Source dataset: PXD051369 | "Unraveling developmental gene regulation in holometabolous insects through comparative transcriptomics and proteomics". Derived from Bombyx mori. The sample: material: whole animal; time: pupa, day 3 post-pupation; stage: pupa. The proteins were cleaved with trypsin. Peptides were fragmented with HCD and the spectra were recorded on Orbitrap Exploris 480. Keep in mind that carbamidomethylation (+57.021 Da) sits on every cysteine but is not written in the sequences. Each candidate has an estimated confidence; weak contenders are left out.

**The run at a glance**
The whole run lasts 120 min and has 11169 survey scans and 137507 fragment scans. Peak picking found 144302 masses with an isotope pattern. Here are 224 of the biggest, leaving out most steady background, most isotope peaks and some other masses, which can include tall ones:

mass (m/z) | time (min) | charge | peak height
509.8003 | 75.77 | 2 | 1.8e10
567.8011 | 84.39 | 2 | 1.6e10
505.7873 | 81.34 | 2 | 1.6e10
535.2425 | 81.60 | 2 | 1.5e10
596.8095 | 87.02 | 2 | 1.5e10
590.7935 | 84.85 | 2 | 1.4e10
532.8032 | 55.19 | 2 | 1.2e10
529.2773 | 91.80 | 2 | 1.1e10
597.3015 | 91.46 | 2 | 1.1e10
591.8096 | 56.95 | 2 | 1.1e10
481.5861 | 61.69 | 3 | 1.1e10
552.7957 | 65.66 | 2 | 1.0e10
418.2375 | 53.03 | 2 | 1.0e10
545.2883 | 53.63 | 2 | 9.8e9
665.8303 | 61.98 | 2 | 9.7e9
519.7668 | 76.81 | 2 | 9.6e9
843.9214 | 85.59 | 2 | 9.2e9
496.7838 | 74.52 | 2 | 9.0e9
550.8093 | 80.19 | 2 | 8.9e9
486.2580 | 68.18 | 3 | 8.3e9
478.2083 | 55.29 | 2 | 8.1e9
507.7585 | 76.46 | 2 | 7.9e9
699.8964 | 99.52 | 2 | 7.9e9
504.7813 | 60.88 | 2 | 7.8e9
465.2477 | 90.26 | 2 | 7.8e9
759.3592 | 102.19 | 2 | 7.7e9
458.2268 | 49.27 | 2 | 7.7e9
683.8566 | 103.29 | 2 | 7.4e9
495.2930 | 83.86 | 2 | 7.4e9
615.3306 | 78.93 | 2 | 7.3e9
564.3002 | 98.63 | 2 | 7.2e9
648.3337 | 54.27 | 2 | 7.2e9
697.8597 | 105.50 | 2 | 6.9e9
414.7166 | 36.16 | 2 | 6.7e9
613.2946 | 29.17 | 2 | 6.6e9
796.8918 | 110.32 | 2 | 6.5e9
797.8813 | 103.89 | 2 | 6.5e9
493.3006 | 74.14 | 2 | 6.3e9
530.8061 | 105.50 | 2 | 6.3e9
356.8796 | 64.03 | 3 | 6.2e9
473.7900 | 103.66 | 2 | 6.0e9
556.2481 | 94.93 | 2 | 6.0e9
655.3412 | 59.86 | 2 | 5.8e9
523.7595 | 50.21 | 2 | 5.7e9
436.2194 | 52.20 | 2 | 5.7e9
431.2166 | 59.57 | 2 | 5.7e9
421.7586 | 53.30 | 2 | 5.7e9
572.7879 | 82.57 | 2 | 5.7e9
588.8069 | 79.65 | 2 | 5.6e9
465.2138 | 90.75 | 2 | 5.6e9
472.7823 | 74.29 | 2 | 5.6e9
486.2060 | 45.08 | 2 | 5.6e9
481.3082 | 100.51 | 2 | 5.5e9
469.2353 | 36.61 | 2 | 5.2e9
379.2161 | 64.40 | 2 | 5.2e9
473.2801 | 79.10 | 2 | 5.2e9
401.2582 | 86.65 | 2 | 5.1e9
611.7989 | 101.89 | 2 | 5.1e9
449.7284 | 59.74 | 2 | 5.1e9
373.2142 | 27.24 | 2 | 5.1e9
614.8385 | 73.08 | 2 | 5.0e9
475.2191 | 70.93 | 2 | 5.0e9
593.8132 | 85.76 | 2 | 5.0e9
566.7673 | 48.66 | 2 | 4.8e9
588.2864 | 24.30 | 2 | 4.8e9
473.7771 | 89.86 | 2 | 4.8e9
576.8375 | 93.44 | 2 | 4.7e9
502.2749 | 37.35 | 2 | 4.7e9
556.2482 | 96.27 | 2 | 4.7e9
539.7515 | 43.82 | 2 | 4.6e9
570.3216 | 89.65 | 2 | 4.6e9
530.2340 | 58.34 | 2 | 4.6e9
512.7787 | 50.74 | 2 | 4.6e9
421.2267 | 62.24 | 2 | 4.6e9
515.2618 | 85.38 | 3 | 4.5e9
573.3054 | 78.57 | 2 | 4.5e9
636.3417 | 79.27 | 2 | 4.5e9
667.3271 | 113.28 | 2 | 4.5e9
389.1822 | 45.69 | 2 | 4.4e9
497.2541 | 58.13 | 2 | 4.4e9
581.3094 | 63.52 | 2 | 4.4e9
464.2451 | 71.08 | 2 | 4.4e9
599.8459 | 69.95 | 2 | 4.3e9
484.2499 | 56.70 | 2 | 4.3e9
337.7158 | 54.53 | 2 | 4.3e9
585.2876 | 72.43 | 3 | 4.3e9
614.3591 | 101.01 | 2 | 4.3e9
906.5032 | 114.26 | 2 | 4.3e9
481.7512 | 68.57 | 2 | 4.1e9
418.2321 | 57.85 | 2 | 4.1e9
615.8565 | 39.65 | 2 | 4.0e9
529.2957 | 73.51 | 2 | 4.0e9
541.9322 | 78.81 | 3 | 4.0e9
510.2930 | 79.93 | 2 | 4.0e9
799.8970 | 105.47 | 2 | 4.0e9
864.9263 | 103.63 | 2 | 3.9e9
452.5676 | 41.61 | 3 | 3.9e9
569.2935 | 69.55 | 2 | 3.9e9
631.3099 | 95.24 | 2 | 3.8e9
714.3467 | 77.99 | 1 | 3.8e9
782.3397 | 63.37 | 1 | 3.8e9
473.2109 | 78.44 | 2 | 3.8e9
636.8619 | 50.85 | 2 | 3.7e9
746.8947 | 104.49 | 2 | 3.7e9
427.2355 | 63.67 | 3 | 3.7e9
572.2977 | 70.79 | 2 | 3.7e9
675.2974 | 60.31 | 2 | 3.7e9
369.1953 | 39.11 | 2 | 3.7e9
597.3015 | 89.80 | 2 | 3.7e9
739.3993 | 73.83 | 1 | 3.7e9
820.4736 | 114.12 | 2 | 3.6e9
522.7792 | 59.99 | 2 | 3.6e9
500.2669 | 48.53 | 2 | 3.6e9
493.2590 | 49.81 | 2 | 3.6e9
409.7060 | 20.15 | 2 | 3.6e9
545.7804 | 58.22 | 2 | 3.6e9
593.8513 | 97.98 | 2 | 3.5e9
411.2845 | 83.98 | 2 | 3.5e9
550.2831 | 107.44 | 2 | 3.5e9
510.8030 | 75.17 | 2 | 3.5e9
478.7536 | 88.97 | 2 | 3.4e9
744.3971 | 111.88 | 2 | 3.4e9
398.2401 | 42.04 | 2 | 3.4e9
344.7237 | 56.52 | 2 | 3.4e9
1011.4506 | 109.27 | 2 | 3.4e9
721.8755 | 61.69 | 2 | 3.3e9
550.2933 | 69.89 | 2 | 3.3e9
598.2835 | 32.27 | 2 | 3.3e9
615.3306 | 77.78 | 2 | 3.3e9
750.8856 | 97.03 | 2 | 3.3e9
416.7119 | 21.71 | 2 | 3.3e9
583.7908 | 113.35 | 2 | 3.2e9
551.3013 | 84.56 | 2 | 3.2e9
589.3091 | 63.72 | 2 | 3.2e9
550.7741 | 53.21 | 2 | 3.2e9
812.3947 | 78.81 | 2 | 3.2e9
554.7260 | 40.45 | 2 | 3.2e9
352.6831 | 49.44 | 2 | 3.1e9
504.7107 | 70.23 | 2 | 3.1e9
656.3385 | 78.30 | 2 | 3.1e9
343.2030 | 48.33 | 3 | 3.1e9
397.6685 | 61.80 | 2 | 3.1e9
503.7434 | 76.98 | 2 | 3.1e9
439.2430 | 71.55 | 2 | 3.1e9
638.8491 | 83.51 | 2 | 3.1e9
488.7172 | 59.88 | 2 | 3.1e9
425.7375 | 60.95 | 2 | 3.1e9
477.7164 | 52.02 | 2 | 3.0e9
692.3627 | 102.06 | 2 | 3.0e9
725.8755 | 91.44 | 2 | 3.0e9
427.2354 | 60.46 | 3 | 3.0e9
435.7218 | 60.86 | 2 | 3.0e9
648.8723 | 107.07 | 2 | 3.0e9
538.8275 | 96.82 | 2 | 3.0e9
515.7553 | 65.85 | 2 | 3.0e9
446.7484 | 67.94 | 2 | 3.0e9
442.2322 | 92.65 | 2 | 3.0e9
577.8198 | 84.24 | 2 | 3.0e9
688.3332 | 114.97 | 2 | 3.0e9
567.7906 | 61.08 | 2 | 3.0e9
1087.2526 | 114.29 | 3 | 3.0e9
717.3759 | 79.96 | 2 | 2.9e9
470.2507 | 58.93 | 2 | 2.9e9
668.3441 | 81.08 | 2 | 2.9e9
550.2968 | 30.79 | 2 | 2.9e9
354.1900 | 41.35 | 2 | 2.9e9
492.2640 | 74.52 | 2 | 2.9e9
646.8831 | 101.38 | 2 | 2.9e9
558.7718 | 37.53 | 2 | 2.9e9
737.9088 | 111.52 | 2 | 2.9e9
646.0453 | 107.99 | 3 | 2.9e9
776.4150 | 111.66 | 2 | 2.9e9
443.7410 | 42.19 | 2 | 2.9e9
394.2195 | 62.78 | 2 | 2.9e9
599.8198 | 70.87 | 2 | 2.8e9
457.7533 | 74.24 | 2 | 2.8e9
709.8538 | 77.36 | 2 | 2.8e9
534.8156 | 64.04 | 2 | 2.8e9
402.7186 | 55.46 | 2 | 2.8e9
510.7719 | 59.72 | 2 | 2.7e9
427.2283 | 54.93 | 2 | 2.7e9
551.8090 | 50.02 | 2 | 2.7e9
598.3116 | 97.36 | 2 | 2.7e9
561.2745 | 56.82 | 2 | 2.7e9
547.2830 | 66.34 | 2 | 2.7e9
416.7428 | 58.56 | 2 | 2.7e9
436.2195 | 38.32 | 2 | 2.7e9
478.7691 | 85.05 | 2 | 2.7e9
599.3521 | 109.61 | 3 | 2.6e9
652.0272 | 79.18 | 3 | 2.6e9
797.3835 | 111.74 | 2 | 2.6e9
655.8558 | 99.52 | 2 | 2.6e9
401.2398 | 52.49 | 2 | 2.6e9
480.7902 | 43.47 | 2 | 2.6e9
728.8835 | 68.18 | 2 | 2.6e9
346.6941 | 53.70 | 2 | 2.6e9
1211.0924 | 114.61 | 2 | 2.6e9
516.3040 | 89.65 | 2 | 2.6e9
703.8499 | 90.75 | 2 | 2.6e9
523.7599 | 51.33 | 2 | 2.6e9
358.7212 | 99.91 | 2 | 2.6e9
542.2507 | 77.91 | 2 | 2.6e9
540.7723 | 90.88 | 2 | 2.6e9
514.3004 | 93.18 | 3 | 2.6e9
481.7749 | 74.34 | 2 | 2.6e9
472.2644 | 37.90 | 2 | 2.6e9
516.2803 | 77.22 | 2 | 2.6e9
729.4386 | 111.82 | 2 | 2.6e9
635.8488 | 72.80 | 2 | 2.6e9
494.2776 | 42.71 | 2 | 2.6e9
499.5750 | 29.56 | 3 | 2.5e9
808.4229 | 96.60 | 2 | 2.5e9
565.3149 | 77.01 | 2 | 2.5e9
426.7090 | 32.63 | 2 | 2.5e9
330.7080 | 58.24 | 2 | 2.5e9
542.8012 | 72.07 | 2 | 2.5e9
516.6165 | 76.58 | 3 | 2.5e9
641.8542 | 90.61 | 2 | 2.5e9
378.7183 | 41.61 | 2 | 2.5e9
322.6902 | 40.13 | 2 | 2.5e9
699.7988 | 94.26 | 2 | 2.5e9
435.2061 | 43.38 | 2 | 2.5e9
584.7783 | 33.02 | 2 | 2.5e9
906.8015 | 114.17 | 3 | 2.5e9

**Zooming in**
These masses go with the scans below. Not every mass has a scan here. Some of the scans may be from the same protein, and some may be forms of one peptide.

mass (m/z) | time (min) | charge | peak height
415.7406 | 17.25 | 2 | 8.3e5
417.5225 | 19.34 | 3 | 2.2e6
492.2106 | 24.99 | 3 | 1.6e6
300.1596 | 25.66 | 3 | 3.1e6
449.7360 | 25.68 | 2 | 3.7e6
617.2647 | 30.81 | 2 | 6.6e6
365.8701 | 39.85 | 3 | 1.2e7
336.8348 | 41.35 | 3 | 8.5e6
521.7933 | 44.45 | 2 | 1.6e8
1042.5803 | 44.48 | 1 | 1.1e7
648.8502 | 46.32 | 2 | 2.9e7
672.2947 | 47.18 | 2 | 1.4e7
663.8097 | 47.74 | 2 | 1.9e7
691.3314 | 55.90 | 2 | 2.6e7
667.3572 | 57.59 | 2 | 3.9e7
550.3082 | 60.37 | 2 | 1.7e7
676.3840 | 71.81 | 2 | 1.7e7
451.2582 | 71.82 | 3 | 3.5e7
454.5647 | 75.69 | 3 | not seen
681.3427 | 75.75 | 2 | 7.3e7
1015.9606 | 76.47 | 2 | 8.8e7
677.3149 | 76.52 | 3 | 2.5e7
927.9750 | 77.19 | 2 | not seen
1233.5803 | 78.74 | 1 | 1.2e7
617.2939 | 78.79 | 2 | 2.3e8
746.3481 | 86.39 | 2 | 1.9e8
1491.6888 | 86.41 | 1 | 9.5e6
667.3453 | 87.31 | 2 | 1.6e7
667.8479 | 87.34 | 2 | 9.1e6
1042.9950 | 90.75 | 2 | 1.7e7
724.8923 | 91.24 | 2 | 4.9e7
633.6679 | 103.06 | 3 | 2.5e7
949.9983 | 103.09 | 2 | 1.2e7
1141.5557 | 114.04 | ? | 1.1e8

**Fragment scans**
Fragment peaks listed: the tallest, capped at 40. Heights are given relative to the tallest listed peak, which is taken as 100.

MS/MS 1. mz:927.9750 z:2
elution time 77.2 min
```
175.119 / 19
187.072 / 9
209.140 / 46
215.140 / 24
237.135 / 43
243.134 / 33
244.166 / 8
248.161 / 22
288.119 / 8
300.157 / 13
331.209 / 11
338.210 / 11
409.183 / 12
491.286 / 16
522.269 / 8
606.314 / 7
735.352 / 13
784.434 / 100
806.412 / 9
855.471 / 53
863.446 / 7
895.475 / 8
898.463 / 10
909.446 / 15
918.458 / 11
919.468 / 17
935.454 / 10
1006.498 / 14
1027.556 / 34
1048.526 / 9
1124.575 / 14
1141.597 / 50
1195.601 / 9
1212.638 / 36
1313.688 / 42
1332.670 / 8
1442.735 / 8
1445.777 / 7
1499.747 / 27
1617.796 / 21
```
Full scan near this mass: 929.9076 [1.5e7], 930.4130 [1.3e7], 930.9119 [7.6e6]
Best hit: ELLGETANTAAPLNEGVR (high)
Source protein: E3 ubiquitin-protein ligase (A0A8R2LUB2)
Ions assigned:
ion	m/z
y_1	175.119
y_3	331.209
y_7	784.434
y_8	855.471
y_10	1027.556
y_11	1141.597
y_12	1212.638
y_13	1313.688
y_14	1442.735
y_15	1499.747
b_2	243.134
y_11-17	1124.575
y_12-17	1195.601
b_3-18	338.210
a_2	215.140
p-17^2	919.468
internal GE	187.072
internal GET	288.119
internal LGE	300.157
Likely interfering peptide: HVGDLGNIEAIEDSGVTK, 2+, precursor 927.47. Ions: b_2 237.135, y_2 248.161, b_4 409.183, y_5 491.286, b_5 522.269, y_6 606.314, y_7 735.352, b_10 1006.498, y_10 1048.526, y_13 1332.670, y_16 1617.796

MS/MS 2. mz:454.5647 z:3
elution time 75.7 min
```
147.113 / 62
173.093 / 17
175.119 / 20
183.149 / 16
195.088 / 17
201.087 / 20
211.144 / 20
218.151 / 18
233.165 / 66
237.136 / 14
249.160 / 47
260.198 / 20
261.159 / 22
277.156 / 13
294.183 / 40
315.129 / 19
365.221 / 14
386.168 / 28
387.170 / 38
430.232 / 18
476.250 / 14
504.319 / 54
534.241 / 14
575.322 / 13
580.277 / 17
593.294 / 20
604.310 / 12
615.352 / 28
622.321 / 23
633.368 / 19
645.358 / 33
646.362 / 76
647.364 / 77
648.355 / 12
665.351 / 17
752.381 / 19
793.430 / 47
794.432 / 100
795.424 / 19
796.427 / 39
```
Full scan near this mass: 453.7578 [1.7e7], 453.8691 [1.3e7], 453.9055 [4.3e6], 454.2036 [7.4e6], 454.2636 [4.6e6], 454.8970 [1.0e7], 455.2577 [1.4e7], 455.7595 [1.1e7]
Best hit: KVSDYFEQFAK (very high)
Source protein: Odorant binding protein (A0A8R1WJM8)
Ions assigned:
ion	m/z
y_1	147.113
y_2	218.151
y_3	365.221
y_5	622.321
b_4	430.232
b_5	593.294
y_4-17	476.250
y_5-18	604.310
b_2-17	211.144

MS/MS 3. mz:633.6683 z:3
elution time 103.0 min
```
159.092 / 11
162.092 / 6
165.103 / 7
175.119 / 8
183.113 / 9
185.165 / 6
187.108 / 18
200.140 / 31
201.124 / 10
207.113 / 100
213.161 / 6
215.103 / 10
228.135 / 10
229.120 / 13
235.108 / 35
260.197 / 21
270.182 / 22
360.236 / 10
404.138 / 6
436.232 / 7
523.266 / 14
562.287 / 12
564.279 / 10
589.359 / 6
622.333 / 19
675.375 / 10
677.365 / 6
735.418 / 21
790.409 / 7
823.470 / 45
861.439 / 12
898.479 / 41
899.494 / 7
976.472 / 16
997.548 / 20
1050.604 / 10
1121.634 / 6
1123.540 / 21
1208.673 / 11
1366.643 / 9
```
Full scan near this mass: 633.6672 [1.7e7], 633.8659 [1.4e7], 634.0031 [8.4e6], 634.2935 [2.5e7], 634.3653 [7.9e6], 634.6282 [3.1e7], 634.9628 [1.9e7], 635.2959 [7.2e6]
Best hit: SFLDVESANLPHLTDLK (very high)
Source protein: B3/B4 tRNA-binding domain-containing protein (A0A8R1WIQ6)
Ions assigned:
ion	m/z
y_2	260.197
y_5	589.359
y_7	823.470
y_9	1050.604
y_10	1121.634
y_11	1208.673
b_2	235.108
b_5	562.287
a_2	207.113
internal PHLTD	564.279
internal PHLTDL	677.365
Likely interfering peptide: NLFCGWFDADLSDKGR, 3+, precursor 634.29. Ions: y_1 175.119, b_2 228.135, y_3 360.236, y_7 790.409, y_8 861.439, y_9 976.472, y_10 1123.540, y_12 1366.643

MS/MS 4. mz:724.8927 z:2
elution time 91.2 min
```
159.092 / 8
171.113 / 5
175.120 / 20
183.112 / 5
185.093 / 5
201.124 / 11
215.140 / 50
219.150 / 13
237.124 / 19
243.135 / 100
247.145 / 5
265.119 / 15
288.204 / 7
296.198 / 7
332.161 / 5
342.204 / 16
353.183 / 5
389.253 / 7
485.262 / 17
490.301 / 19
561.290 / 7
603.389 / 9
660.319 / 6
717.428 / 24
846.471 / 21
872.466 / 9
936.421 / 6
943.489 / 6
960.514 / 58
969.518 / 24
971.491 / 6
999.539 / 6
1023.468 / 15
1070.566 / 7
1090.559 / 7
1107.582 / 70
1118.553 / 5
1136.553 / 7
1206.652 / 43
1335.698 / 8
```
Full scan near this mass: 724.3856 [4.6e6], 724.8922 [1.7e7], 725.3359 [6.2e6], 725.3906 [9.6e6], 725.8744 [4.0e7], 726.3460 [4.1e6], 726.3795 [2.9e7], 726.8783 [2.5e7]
Best hit: IEVFNENITTLR (very high)
Source protein: B3/B4 tRNA-binding domain-containing protein (A0A8R1WIQ6)
Ions assigned:
ion	m/z
y_1	175.120
y_2	288.204
y_3	389.253
y_4	490.301
y_5	603.389
y_6	717.428
y_7	846.471
y_8	960.514
y_9	1107.582
y_10	1206.652
y_11	1335.698
b_2	243.135
b_3	342.204
y_8-17	943.489
y_9-17	1090.559
a_2	215.140
internal VF-28	219.150
internal VF	247.145

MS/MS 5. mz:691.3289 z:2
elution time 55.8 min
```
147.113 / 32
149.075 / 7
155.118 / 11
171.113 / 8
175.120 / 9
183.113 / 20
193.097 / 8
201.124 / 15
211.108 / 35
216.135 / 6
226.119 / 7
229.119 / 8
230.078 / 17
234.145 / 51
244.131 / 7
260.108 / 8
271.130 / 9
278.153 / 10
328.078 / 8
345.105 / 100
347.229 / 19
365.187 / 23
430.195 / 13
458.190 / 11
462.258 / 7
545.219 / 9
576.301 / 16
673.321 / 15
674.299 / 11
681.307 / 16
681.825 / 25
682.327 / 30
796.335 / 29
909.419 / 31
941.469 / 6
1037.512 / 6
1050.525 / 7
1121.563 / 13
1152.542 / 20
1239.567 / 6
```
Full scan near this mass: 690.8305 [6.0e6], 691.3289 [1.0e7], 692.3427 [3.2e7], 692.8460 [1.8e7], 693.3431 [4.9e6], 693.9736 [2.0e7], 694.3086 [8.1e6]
Best hit: none found

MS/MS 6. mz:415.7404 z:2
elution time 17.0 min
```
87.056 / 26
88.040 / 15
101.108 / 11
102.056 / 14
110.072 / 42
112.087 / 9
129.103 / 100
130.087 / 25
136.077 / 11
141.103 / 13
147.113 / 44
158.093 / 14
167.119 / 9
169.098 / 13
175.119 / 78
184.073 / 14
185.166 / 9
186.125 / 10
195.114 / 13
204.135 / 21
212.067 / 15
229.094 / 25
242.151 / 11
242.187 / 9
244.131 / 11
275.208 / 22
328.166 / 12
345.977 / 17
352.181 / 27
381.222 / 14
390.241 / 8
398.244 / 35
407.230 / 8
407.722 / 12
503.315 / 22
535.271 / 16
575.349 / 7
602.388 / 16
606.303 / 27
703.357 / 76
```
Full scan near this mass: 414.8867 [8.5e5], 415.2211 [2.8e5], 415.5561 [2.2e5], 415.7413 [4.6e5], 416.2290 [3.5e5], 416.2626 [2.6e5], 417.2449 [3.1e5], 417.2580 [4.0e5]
Best hit: NNVIDKK (high)
Source protein: Odorant binding protein (A0A8R1WJM8)
Ions assigned:
ion	m/z
y_1	147.113
y_2	275.208
y_3	390.241
y_4	503.315
y_5	602.388
b_2	229.094
b_3	328.166
y_1-18	129.103
y_1-17	130.087
b_2-17	212.067
a_1	87.056
p-17^2	407.230
imm D	88.040
imm K	101.108

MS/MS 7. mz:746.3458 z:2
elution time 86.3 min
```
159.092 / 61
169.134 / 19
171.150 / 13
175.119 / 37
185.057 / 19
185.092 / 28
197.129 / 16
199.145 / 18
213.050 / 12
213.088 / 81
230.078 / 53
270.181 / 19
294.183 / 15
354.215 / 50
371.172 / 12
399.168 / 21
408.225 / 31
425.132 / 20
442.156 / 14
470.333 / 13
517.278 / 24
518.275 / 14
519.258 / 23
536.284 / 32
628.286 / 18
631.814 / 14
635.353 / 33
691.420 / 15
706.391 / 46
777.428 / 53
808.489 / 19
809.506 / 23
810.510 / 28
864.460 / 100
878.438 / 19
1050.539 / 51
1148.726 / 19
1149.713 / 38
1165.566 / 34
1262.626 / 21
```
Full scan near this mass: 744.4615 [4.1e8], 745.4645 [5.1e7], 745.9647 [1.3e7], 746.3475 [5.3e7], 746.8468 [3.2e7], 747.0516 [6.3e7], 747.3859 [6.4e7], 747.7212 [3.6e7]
Best hit: DNPDWSAAVQNFK (very high)
Source protein: Odorant binding protein (A0A8R1WJM8)
Ions assigned:
ion	m/z
y_2	294.183
y_3	408.225
y_4	536.284
y_5	635.353
y_6	706.391
y_7	777.428
y_8	864.460
y_9	1050.539
y_10	1165.566
y_11	1262.626
y_11^2	631.814
b_2	230.078
b_4	442.156
y_4-18	518.275
y_4-17	519.258
b_2-17	213.050
b_4-17	425.132
internal PD-28	185.092
internal PD	213.088
internal PDW	399.168
imm W	159.092

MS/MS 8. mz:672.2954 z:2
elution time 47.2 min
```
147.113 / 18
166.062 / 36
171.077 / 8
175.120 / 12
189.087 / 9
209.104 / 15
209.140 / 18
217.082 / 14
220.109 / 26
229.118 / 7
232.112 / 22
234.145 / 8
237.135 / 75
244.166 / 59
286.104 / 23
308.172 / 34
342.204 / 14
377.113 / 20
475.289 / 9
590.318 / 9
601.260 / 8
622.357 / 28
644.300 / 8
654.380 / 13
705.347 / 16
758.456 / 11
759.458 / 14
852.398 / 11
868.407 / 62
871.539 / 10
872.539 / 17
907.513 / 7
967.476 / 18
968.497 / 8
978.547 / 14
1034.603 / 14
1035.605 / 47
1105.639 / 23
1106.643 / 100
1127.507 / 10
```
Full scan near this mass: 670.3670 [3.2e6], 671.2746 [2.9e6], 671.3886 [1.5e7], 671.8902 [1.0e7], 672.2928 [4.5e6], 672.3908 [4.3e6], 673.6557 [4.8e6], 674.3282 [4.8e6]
Best hit: TDCVYDDTNIK (very high)
Source protein: B3/B4 tRNA-binding domain-containing protein (A0A8R1WIQ6)
Ions assigned:
ion	m/z
y_1	147.113
y_4	475.289
y_5	590.318
y_6	705.347
y_7	868.407
y_8	967.476
y_9	1127.507
b_2	217.082
b_3	377.113
a_2	189.087
Likely interfering peptide: VHAYIVNELRK, 2+, precursor 671.39. Ions: b_2 237.135, b_3 308.172, y_6 758.456, y_7 871.539, y_8 1034.603, y_9 1105.639

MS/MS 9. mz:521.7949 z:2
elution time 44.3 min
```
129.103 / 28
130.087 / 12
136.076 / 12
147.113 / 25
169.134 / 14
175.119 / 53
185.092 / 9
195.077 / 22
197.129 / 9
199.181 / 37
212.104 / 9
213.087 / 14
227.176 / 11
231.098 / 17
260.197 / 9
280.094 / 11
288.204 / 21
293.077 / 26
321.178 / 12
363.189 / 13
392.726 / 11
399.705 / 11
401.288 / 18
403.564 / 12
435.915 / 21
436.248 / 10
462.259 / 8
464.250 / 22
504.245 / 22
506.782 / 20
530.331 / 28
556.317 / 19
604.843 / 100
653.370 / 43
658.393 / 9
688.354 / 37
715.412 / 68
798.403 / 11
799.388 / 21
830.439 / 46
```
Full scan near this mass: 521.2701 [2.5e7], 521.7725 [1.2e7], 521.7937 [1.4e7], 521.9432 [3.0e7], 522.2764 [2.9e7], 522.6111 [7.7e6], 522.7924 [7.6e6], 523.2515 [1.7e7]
Best hit: IIQPEVSEK (very high)
Source protein: Odorant binding protein (A0A8R1WJM8)
Ions assigned:
ion	m/z
y_1	147.113
y_3	363.189
y_4	462.259
y_6	688.354
b_2	227.176
y_1-18	129.103
y_1-17	130.087
y_7-18	798.403
y_7-17	799.388
y_7-18^2	399.705
a_2	199.181
Likely interfering peptide: NPDGQELIR, 2+, precursor 521.27. Ions: y_1 175.119, b_2 212.104, y_2 288.204, y_3 401.288, y_4 530.331, y_5 658.393, y_6 715.412, y_7 830.439

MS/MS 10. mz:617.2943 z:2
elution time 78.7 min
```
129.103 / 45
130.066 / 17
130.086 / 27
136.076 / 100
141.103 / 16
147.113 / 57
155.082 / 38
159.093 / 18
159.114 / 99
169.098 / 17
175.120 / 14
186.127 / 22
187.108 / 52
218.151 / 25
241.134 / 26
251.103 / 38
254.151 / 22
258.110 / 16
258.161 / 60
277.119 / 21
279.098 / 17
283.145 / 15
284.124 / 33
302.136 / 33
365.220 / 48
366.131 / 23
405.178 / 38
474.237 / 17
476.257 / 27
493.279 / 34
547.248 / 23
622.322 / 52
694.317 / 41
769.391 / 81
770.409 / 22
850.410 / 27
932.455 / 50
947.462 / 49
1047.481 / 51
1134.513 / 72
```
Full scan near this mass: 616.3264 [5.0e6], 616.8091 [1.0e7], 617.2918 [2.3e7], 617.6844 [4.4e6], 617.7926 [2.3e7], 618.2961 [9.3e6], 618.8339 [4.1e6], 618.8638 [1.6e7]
Relative to scan 2, this peptide measures about 128.10 Da lighter. The peaks in common include scan 2's y_1, y_2, y_3 and y_5. Moved by the same mass: scan 2's b_4 to 302.136 (b_3 here).
Best hit: VSDYFEQFAK (very high)
Source protein: Odorant binding protein (A0A8R1WJM8)
Ions assigned:
ion	m/z
y_1	147.113
y_2	218.151
y_3	365.220
y_4	493.279
y_5	622.322
y_6	769.391
y_7	932.455
y_8	1047.481
y_9	1134.513
b_2	187.108
b_3	302.136
y_1-18	129.103
y_1-17	130.086
y_4-17	476.257
b_2-18	169.098
b_3-18	284.124
a_2	159.114
internal DY-28	251.103
internal EQ	258.110
internal FE	277.119
internal DY	279.098
internal SDY	366.131
internal FEQ	405.178
imm Y	136.076
Likely interfering peptide: WVPGVFGGNDGK, 2+, precursor 616.81. Ions: y_6 547.248, y_7 694.317, y_9 850.410, y_10 947.462

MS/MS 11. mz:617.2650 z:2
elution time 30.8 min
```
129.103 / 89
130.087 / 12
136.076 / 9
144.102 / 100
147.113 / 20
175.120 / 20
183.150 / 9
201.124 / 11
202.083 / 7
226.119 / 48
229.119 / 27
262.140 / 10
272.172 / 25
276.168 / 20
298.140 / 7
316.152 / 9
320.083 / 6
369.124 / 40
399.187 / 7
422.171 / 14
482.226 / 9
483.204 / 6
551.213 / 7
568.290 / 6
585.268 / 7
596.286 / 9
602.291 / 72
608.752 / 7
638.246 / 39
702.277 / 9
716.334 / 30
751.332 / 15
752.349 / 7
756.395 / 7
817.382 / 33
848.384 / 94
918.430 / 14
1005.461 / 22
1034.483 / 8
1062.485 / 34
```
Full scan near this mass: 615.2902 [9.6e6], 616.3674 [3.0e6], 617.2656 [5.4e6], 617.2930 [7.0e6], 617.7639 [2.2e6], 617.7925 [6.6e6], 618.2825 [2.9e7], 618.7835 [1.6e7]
Best hit: CN[-17.0265]KPISECDK (moderate)
Source protein: Odorant binding protein (A0A8R1WJM8), if the peptide is right
Ions assigned:
ion	m/z
y_1	147.113
y_2	262.140
y_3	422.171
y_4	551.213
y_5	638.246
y_6	751.332
y_7	848.384
b_4	483.204
b_5	596.286
y_1-18	129.103
y_1-17	130.087
b_3-17	369.124
a_5	568.290
p-17^2	608.752
internal PISECD	702.277

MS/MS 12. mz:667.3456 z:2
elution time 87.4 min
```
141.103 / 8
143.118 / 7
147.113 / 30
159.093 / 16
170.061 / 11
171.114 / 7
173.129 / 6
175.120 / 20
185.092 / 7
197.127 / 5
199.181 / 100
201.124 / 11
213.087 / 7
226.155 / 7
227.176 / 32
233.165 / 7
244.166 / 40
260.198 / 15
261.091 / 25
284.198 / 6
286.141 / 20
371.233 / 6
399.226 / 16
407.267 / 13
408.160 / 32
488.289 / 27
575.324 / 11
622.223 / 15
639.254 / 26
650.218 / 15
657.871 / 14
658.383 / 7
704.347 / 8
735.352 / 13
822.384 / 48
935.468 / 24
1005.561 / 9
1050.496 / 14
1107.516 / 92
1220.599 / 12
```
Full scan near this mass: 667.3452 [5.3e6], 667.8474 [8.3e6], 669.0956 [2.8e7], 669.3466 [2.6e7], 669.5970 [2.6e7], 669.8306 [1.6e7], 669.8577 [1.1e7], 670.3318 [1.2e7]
Best hit: LLGDISCSPFPK (very high)
Source protein: NEDD8-activating enzyme E1 regulatory subunit (101736100, A0A8R2ANG8)
Ions assigned:
ion	m/z
y_1	147.113
y_2	244.166
y_4	488.289
y_5	575.324
y_6	735.352
y_7	822.384
y_8	935.468
y_9	1050.496
y_10	1107.516
y_11	1220.599
b_2	227.176
b_3	284.198
b_4	399.226
y_2-18	226.155
a_2	199.181
a_4	371.233
internal LG-28	143.118
internal LG	171.114
internal IS-28	173.129
internal SP	185.092
internal IS	201.124
internal LGD	286.141

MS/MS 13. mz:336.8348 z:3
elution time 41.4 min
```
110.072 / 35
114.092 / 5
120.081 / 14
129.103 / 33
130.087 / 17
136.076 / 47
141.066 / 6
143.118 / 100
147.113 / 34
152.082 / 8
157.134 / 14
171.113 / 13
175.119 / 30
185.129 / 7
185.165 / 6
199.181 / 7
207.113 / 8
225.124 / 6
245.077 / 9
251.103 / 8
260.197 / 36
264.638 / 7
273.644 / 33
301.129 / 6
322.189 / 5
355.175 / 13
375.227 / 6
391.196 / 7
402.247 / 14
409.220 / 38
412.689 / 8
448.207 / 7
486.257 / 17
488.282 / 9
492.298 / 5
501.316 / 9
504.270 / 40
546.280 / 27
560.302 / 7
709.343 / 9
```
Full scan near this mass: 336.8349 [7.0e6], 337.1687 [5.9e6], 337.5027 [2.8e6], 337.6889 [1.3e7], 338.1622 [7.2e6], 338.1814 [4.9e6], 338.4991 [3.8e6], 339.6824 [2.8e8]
Best hit: LADYHSFR (very high)
Source protein: E3 ubiquitin-protein ligase (A0A8R2LUB2)
Ions assigned:
ion	m/z
y_1	175.119
y_2	322.189
y_3	409.220
y_4	546.280
y_4^2	273.644
y_5	709.343
y_5^2	355.175
y_6^2	412.689
y_7^2	448.207
b_2	185.129
y_4-18^2	264.638
a_2	157.134
internal YH	301.129
imm H	110.072
imm F	120.081
imm Y	136.076

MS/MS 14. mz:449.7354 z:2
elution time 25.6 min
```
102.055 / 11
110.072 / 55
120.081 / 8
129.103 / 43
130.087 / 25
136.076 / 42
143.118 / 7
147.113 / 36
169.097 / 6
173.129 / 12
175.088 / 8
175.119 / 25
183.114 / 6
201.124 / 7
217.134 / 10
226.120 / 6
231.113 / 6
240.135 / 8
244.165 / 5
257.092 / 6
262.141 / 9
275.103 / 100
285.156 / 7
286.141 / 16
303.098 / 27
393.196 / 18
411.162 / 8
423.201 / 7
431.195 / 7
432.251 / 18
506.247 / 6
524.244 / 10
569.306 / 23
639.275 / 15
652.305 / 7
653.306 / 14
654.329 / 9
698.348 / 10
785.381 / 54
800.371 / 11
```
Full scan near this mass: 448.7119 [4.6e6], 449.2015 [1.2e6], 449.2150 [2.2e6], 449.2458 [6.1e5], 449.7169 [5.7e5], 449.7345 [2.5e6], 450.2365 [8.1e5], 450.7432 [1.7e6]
Best hit: ISEHGLDK (very high)
Source protein: B3/B4 tRNA-binding domain-containing protein (A0A8R1WIQ6)
Ions assigned:
ion	m/z
y_1	147.113
y_2	262.141
y_4	432.251
y_5	569.306
y_5^2	285.156
y_6	698.348
y_7	785.381
y_7^2	393.196
b_2	201.124
b_5	524.244
y_1-18	129.103
y_1-17	130.087
b_2-18	183.114
a_2	173.129
internal GLD	286.141
internal SEHG	411.162
internal HGLD	423.201
imm E	102.055
imm H	110.072

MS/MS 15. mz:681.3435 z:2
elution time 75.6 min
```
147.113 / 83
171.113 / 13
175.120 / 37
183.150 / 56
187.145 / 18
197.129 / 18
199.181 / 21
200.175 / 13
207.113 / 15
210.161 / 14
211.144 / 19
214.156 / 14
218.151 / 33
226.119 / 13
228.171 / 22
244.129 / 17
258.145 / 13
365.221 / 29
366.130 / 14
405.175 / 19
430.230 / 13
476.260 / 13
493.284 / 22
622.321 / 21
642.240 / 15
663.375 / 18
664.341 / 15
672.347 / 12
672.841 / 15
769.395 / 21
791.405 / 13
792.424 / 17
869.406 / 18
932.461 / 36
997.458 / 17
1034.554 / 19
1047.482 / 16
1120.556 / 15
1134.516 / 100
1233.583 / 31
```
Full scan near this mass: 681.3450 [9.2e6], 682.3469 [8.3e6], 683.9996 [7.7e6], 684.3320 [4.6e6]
The same neutral mass as scan 2, at another charge and at about the same time. Recurring here: that scan's b_4, y_1, y_2, y_3 and y_5.
Best hit: KVSDYFEQFAK (very high)
Source protein: Odorant binding protein (A0A8R1WJM8)
Ions assigned:
ion	m/z
y_1	147.113
y_2	218.151
y_3	365.221
y_4	493.284
y_5	622.321
y_6	769.395
y_7	932.461
y_8	1047.482
y_9	1134.516
y_10	1233.583
b_2	228.171
b_4	430.230
b_7	869.406
b_8	997.458
b_2-18	210.161
b_2-17	211.144
a_2	200.175
internal SDY	366.130
internal FEQ	405.175

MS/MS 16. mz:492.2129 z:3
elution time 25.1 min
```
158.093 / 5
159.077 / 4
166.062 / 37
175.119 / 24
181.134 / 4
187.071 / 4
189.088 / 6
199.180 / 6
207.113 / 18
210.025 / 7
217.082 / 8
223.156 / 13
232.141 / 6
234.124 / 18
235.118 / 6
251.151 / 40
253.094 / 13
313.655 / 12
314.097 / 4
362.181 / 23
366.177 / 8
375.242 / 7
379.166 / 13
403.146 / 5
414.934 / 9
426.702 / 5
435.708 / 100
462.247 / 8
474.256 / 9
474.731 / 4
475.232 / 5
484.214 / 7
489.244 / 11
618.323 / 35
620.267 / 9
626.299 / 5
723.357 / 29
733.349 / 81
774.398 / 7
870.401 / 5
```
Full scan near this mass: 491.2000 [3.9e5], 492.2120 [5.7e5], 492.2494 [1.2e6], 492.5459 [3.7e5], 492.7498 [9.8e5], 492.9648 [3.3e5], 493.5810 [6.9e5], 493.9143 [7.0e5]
Best hit: YADTDADPHNAER (high)
Source protein: Acyl-CoA desaturase BmorNPRE (BmorNPRE, T1RTG9)
Ions assigned:
ion	m/z
y_1	175.119
y_4	489.244
y_5	626.299
y_5^2	313.655
y_6	723.357
y_6^2	362.181
y_1-17	158.093
a_2	207.113
internal ADTD	403.146

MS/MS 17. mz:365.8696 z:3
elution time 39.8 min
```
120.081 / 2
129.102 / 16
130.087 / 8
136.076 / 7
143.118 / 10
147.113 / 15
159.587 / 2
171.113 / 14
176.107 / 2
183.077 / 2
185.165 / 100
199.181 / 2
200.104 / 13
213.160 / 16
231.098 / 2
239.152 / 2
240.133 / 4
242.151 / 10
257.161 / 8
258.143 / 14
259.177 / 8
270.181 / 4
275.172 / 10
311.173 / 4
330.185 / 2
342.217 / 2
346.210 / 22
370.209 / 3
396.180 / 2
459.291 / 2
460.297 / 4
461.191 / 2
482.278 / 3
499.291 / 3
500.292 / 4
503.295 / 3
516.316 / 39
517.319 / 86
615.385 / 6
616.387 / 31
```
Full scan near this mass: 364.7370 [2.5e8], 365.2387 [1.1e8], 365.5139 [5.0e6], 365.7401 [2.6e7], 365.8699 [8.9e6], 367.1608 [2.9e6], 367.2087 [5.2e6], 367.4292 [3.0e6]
Best hit: LRAHDIDQK (low)
Ions assigned:
ion	m/z
y_1	147.113
y_2	275.172
y_1-18	129.102
y_1-17	130.087
y_2-18	257.161
y_2-17	258.143

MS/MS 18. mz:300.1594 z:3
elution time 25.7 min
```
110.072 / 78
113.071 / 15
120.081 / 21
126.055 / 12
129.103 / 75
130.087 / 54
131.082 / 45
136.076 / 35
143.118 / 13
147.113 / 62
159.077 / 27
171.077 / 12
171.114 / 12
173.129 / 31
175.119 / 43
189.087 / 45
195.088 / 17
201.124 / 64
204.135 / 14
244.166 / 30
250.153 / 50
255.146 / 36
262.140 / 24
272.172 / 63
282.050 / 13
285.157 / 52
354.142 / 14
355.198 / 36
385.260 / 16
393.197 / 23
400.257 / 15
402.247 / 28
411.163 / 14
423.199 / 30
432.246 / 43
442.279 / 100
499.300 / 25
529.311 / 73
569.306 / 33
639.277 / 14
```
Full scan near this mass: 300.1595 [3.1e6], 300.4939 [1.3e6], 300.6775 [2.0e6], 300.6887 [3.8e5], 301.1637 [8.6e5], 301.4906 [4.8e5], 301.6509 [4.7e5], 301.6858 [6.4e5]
Same neutral mass as scan 14, at another charge and at about the same time. Shared peaks include that scan's b_2, y_1, y_2, y_4, y_5, y_5^2 and y_7^2.
Best hit: ISEHGLDK (very high)
Source protein: B3/B4 tRNA-binding domain-containing protein (A0A8R1WIQ6)
Ions assigned:
ion	m/z
y_1	147.113
y_2	262.140
y_4	432.246
y_5	569.306
y_5^2	285.157
y_7^2	393.197
b_2	201.124
y_1-18	129.103
y_1-17	130.087
a_2	173.129
internal SEH	354.142
internal SEHG	411.163
internal HGLD	423.199
imm H	110.072

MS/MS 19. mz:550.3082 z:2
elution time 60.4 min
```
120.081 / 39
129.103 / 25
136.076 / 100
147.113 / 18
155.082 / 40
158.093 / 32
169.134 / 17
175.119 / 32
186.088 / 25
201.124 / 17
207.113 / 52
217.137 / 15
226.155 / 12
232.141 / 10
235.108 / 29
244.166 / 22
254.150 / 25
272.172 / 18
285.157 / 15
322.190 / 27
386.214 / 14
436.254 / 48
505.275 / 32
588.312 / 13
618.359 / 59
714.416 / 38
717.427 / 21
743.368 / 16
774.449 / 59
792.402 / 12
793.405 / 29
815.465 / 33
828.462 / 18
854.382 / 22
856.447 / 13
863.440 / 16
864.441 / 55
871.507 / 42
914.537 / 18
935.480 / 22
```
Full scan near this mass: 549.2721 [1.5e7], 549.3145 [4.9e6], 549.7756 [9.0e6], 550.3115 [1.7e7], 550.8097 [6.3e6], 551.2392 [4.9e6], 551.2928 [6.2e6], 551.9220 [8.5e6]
Best hit: IDPGVLTQTR (very high)
Source protein: E3 ubiquitin-protein ligase (A0A8R2LUB2)
Ions assigned:
ion	m/z
y_1	175.119
y_4	505.275
y_5	618.359
y_6	717.427
y_7	774.449
y_8	871.507
y_8^2	436.254
y_1-17	158.093
y_3-18	386.214
a_2	201.124
internal PGV	254.150

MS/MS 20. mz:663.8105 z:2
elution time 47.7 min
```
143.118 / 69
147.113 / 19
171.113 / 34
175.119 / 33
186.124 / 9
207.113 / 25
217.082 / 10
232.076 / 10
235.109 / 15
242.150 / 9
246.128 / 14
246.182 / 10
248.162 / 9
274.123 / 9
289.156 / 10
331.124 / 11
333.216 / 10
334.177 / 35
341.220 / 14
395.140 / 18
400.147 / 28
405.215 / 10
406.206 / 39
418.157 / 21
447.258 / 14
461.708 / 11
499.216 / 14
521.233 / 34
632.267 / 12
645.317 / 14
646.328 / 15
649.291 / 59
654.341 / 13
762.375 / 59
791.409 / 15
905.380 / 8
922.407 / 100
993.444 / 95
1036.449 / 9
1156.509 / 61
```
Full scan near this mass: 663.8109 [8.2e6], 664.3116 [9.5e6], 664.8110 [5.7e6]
Best hit: AVYACLQDSSGR (very high)
Source protein: B3/B4 tRNA-binding domain-containing protein (A0A8R1WIQ6)
Ions assigned:
ion	m/z
y_1	175.119
y_4	406.206
y_5	521.233
y_6	649.291
y_7	762.375
y_8	922.407
y_8^2	461.708
y_9	993.444
y_10	1156.509
b_2	171.113
b_3	334.177
b_4	405.215
y_6-17	632.267
y_8-17	905.380
a_2	143.118
internal YA-28	207.113
internal AC	232.076
internal YA	235.109
internal LQ	242.150
internal CL-28	246.128
internal CL	274.123
internal QDS	331.124
internal YAC	395.140
internal QDSS	418.157

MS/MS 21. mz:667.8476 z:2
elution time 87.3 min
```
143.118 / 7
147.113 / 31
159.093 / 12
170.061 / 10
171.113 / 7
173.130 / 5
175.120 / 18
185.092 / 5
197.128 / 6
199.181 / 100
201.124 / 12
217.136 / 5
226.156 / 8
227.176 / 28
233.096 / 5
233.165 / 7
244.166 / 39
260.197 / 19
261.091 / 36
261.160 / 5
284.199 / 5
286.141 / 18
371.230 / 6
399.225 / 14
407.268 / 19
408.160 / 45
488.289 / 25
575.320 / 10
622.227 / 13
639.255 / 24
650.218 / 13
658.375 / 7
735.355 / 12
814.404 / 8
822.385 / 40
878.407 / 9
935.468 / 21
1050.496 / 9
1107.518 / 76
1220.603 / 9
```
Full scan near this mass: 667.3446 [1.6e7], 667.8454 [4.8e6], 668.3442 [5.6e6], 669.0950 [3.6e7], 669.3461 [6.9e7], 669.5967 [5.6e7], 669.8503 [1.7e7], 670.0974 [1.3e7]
Best hit: LLGDISCSPFPK as its M+1 isotope (very high)
Source protein: NEDD8-activating enzyme E1 regulatory subunit (101736100, A0A8R2ANG8)
Ions assigned:
ion	m/z
y_1	147.113
y_2	244.166
y_4	488.289
y_5	575.320
y_6	735.355
y_7	822.385
y_8	935.468
y_9	1050.496
y_10	1107.518
y_11	1220.603
b_2	227.176
b_3	284.199
b_4	399.225
y_2-18	226.156
a_2	199.181
a_4	371.230
internal LG-28	143.118
internal LG	171.113
internal IS-28	173.130
internal SP	185.092
internal IS	201.124
internal LGD	286.141

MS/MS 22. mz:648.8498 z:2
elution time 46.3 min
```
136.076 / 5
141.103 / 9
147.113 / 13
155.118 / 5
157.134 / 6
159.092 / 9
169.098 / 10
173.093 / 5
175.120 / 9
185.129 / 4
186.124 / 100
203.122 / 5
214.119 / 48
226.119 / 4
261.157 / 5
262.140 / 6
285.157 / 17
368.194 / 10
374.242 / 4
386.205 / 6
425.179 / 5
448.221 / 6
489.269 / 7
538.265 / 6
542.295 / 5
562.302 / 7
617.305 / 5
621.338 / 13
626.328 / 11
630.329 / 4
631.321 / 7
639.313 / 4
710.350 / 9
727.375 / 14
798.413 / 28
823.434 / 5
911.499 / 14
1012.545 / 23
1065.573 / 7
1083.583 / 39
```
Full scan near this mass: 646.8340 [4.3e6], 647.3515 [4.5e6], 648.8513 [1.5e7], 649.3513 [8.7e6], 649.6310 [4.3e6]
Best hit: NVATIATHDLNK (very high)
Source protein: B3/B4 tRNA-binding domain-containing protein (A0A8R1WIQ6)
Ions assigned:
ion	m/z
y_1	147.113
y_2	261.157
y_3	374.242
y_4	489.269
y_5	626.328
y_6	727.375
y_7	798.413
y_8	911.499
y_9	1012.545
y_10	1083.583
y_10^2	542.295
b_2	214.119
b_3	285.157
b_4	386.205
y_6-17	710.350
y_10-18	1065.573
b_4-18	368.194
a_2	186.124
internal IA-28	157.134
internal AT	173.093
internal IA	185.129
internal ATHD	425.179

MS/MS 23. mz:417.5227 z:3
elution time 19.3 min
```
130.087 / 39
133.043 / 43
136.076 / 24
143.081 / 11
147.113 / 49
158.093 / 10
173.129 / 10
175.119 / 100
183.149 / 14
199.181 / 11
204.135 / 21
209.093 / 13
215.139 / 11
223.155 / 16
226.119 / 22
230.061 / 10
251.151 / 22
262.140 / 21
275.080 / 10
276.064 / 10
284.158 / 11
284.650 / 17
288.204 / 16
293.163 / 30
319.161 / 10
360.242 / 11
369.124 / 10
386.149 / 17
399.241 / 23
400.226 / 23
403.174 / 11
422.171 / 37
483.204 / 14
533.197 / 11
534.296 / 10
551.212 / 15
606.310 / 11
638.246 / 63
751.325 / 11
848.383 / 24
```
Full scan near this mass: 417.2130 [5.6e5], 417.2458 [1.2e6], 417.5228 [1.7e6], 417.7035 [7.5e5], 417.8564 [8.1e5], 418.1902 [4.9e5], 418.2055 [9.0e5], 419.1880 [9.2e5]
Best hit: CNKPISECDK (very high)
Source protein: Odorant binding protein (A0A8R1WJM8)
Ions assigned:
ion	m/z
y_1	147.113
y_2	262.140
y_3	422.171
y_4	551.212
y_5	638.246
y_6	751.325
y_7	848.383
b_2	275.080
b_3	403.174
y_1-17	130.087
y_4-18	533.197
b_3-17	386.149
b_4-17	483.204
a_1	133.043
internal CD	276.064

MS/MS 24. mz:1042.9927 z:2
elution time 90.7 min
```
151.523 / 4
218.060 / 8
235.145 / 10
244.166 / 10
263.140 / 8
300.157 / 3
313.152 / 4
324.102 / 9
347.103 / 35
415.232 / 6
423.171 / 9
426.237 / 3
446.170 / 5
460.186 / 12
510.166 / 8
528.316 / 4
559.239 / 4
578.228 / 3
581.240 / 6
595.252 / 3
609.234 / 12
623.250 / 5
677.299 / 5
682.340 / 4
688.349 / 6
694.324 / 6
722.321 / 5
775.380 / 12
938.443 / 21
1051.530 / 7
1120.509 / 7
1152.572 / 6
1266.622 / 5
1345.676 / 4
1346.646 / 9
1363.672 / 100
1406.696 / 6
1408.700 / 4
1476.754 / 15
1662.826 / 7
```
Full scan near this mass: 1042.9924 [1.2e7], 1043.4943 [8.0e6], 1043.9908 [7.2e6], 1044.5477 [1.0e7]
Best hit: VYCGELPNTIYSCLGNPK (very high)
Source protein: Odorant binding protein (A0A8R1WJM8)
Ions assigned:
ion	m/z
y_2	244.166
y_4	415.232
y_5	528.316
y_6	688.349
y_7	775.380
y_8	938.443
y_9	1051.530
y_10	1152.572
y_11	1266.622
y_12	1363.672
y_12^2	682.340
y_13	1476.754
y_15	1662.826
b_2	263.140
b_3	423.171
b_5	609.234
b_6	722.321
y_12-17	1346.646
a_2	235.145
a_5	581.240
a_6	694.324
internal CG	218.060
internal GEL	300.157
internal PNT	313.152
internal YC	324.102
internal CGE	347.103
internal LPNT	426.237
internal CGEL	460.186
internal YCGE	510.166

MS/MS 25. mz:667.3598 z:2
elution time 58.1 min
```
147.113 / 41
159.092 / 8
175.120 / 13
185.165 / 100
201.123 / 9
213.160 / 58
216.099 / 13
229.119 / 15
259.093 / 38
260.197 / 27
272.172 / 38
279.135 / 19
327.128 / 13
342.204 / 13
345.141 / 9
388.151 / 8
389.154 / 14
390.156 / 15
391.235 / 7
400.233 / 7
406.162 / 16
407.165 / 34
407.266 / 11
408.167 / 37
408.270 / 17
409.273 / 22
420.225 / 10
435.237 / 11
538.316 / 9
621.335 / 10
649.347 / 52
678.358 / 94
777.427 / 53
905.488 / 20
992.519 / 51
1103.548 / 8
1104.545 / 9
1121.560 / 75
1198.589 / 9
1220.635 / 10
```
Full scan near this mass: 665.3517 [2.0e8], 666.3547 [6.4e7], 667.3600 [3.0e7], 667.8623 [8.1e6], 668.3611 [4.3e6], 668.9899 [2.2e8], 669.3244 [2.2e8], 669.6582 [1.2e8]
Best hit: IVESQVGSVRPY (very high)
Source protein: B3/B4 tRNA-binding domain-containing protein (A0A8R1WIQ6)
Ions assigned:
ion	m/z
y_2	279.135
y_3	435.237
y_5	621.335
y_6	678.358
y_7	777.427
y_8	905.488
y_9	992.519
y_10	1121.560
y_11	1220.635
b_2	213.160
b_3	342.204
y_10-18	1103.548
y_10-17	1104.545
a_2	185.165
internal VE-28	201.123
internal SQ	216.099
internal VE	229.119
internal ESQ-18	327.128
internal ESQ	345.141
internal GSVR	400.233

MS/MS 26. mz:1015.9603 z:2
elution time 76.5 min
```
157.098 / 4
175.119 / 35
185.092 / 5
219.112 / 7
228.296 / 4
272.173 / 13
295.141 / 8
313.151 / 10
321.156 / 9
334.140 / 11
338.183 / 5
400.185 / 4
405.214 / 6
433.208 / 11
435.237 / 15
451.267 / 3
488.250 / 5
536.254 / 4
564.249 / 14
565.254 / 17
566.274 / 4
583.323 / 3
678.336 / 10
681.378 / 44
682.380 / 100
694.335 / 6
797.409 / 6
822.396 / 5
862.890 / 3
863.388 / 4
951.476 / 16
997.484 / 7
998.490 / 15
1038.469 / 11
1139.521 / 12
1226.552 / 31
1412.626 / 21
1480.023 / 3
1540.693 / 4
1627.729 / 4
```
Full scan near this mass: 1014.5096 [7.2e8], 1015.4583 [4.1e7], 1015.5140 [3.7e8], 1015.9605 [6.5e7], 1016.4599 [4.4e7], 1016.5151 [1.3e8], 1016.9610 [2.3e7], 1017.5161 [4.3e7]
Best hit: FASPSQWSTSEQCVYPR as its M+1 isotope (very high)
Source protein: Odorant binding protein (A0A8R1WJM8)
Ions assigned:
ion	m/z
y_1	175.119
y_2	272.173
y_3	435.237
y_5	694.335
y_6	822.396
y_8	1038.469
y_9	1139.521
y_10	1226.552
y_11	1412.626
y_12	1540.693
y_13	1627.729
y_14^2	862.890
b_2	219.112
internal PSQ-18	295.141
internal PSQ	313.151
internal SPSQ	400.185
y_14^2 13C	863.388

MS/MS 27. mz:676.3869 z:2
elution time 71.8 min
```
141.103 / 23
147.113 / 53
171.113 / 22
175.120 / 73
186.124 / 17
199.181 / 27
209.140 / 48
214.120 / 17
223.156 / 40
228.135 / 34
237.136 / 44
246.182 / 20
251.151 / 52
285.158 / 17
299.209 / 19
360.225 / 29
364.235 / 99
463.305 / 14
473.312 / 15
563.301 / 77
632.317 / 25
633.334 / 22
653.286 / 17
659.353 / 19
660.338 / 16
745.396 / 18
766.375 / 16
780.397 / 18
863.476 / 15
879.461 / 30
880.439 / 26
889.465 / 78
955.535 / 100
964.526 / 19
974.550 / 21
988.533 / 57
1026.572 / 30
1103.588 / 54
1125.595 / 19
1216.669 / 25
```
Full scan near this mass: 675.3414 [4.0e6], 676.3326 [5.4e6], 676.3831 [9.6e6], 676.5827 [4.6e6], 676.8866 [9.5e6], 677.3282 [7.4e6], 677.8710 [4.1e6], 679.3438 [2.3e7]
Best hit: ILHVSDDVLNVK (very high)
Source protein: B3/B4 tRNA-binding domain-containing protein (A0A8R1WIQ6)
Ions assigned:
ion	m/z
y_1	147.113
y_2	246.182
y_3	360.225
y_4	473.312
y_8	889.465
y_9	988.533
y_10	1125.595
y_10^2	563.301
b_3	364.235
b_4	463.305
b_7	780.397
b_8	879.461
a_2	199.181

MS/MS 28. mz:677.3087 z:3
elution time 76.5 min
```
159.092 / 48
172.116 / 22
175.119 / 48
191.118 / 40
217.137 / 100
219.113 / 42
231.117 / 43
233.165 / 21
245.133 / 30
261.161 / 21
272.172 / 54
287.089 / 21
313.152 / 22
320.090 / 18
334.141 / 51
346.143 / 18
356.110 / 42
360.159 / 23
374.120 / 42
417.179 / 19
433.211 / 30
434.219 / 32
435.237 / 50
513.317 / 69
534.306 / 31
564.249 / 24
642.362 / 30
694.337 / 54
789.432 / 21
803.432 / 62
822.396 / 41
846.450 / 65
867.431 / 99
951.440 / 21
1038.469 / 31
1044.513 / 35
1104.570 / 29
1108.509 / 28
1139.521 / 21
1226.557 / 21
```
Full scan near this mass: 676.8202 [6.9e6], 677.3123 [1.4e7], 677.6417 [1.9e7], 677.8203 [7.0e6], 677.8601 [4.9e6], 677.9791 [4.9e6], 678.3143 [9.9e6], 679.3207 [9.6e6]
Best hit: FASPSQWSTSEQCVYPR (very high)
Source protein: Odorant binding protein (A0A8R1WJM8)
Ions assigned:
ion	m/z
y_1	175.119
y_2	272.172
y_3	435.237
y_4	534.306
y_5	694.337
y_6	822.396
y_7	951.440
y_8	1038.469
y_9	1139.521
y_10	1226.557
b_2	219.113
a_2	191.118
internal PSQ	313.152
imm W	159.092

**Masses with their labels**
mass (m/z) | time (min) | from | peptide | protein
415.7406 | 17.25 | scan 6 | NNVIDKK | Odorant binding protein (A0A8R1WJM8)
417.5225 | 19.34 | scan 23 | CNKPISECDK | Odorant binding protein (A0A8R1WJM8)
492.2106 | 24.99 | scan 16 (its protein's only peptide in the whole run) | YADTDADPHNAER | BmorNPRE (rests on one peptide)
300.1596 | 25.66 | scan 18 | ISEHGLDK | B3/B4 tRNA-binding domain-containing protein (A0A8R1WIQ6)
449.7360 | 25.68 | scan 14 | ISEHGLDK | B3/B4 tRNA-binding domain-containing protein (A0A8R1WIQ6)
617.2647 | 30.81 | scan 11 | CN[-17.0265]KPISECDK (uncertain) | Odorant binding protein (A0A8R1WJM8), if the peptide is right
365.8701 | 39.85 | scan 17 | LRAHDIDQK (uncertain) | -
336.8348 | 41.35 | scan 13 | LADYHSFR | E3 ubiquitin-protein ligase (A0A8R2LUB2)
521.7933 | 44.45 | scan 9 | IIQPEVSEK | Odorant binding protein (A0A8R1WJM8)
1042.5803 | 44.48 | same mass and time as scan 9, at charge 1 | IIQPEVSEK | Odorant binding protein (A0A8R1WJM8)
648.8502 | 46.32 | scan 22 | NVATIATHDLNK | B3/B4 tRNA-binding domain-containing protein (A0A8R1WIQ6)
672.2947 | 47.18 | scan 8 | TDCVYDDTNIK | B3/B4 tRNA-binding domain-containing protein (A0A8R1WIQ6)
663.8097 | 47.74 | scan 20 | AVYACLQDSSGR | B3/B4 tRNA-binding domain-containing protein (A0A8R1WIQ6)
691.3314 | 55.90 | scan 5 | unlabelled | -
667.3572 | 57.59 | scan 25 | IVESQVGSVRPY | B3/B4 tRNA-binding domain-containing protein (A0A8R1WIQ6)
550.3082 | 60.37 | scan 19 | IDPGVLTQTR | E3 ubiquitin-protein ligase (A0A8R2LUB2)
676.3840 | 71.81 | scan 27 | ILHVSDDVLNVK | B3/B4 tRNA-binding domain-containing protein (A0A8R1WIQ6)
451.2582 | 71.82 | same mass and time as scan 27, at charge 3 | ILHVSDDVLNVK | B3/B4 tRNA-binding domain-containing protein (A0A8R1WIQ6)
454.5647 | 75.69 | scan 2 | KVSDYFEQFAK | Odorant binding protein (A0A8R1WJM8)
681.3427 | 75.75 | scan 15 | KVSDYFEQFAK | Odorant binding protein (A0A8R1WJM8)
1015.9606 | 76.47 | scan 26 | FASPSQWSTSEQCVYPR as its M+1 isotope | Odorant binding protein (A0A8R1WJM8)
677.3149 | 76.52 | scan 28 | FASPSQWSTSEQCVYPR | Odorant binding protein (A0A8R1WJM8)
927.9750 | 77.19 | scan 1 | ELLGETANTAAPLNEGVR | E3 ubiquitin-protein ligase (A0A8R2LUB2)
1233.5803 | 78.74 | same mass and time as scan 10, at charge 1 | VSDYFEQFAK | Odorant binding protein (A0A8R1WJM8)
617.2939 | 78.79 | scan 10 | VSDYFEQFAK | Odorant binding protein (A0A8R1WJM8)
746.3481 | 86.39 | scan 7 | DNPDWSAAVQNFK | Odorant binding protein (A0A8R1WJM8)
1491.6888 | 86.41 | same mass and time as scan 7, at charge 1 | DNPDWSAAVQNFK | Odorant binding protein (A0A8R1WJM8)
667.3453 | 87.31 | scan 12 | LLGDISCSPFPK | NEDD8-activating enzyme E1 regulatory subunit (A0A8R2ANG8)
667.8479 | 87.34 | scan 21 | LLGDISCSPFPK as its M+1 isotope | NEDD8-activating enzyme E1 regulatory subunit (A0A8R2ANG8)
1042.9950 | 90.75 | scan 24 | VYCGELPNTIYSCLGNPK | Odorant binding protein (A0A8R1WJM8)
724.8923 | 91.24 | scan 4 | IEVFNENITTLR | B3/B4 tRNA-binding domain-containing protein (A0A8R1WIQ6)
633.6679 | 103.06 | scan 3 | SFLDVESANLPHLTDLK | B3/B4 tRNA-binding domain-containing protein (A0A8R1WIQ6)
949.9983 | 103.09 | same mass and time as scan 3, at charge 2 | SFLDVESANLPHLTDLK | B3/B4 tRNA-binding domain-containing protein (A0A8R1WIQ6)
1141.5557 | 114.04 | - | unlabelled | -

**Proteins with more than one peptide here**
- Scans 1, 13 and 19: 3 peptides of E3 ubiquitin-protein ligase (A0A8R2LUB2). These scans cover residues 82-89 and 150-177 of its 856 residues.
- Scans 2, 6, 7, 9, 10, 15, 23, 24, 26 and 28: 8 peptides of Odorant binding protein (A0A8R1WJM8). These scans cover residues 25-61, 74-104 and 137-153 of its 186 residues. Scan 11 may belong here too.
- Scans 3, 4, 8, 14, 18, 20, 22, 25 and 27: 8 peptides of B3/B4 tRNA-binding domain-containing protein (A0A8R1WIQ6). These scans cover residues 29-36, 77-88, 147-163, 278-301, 336-347, 413-424 and 508-518 of its 525 residues.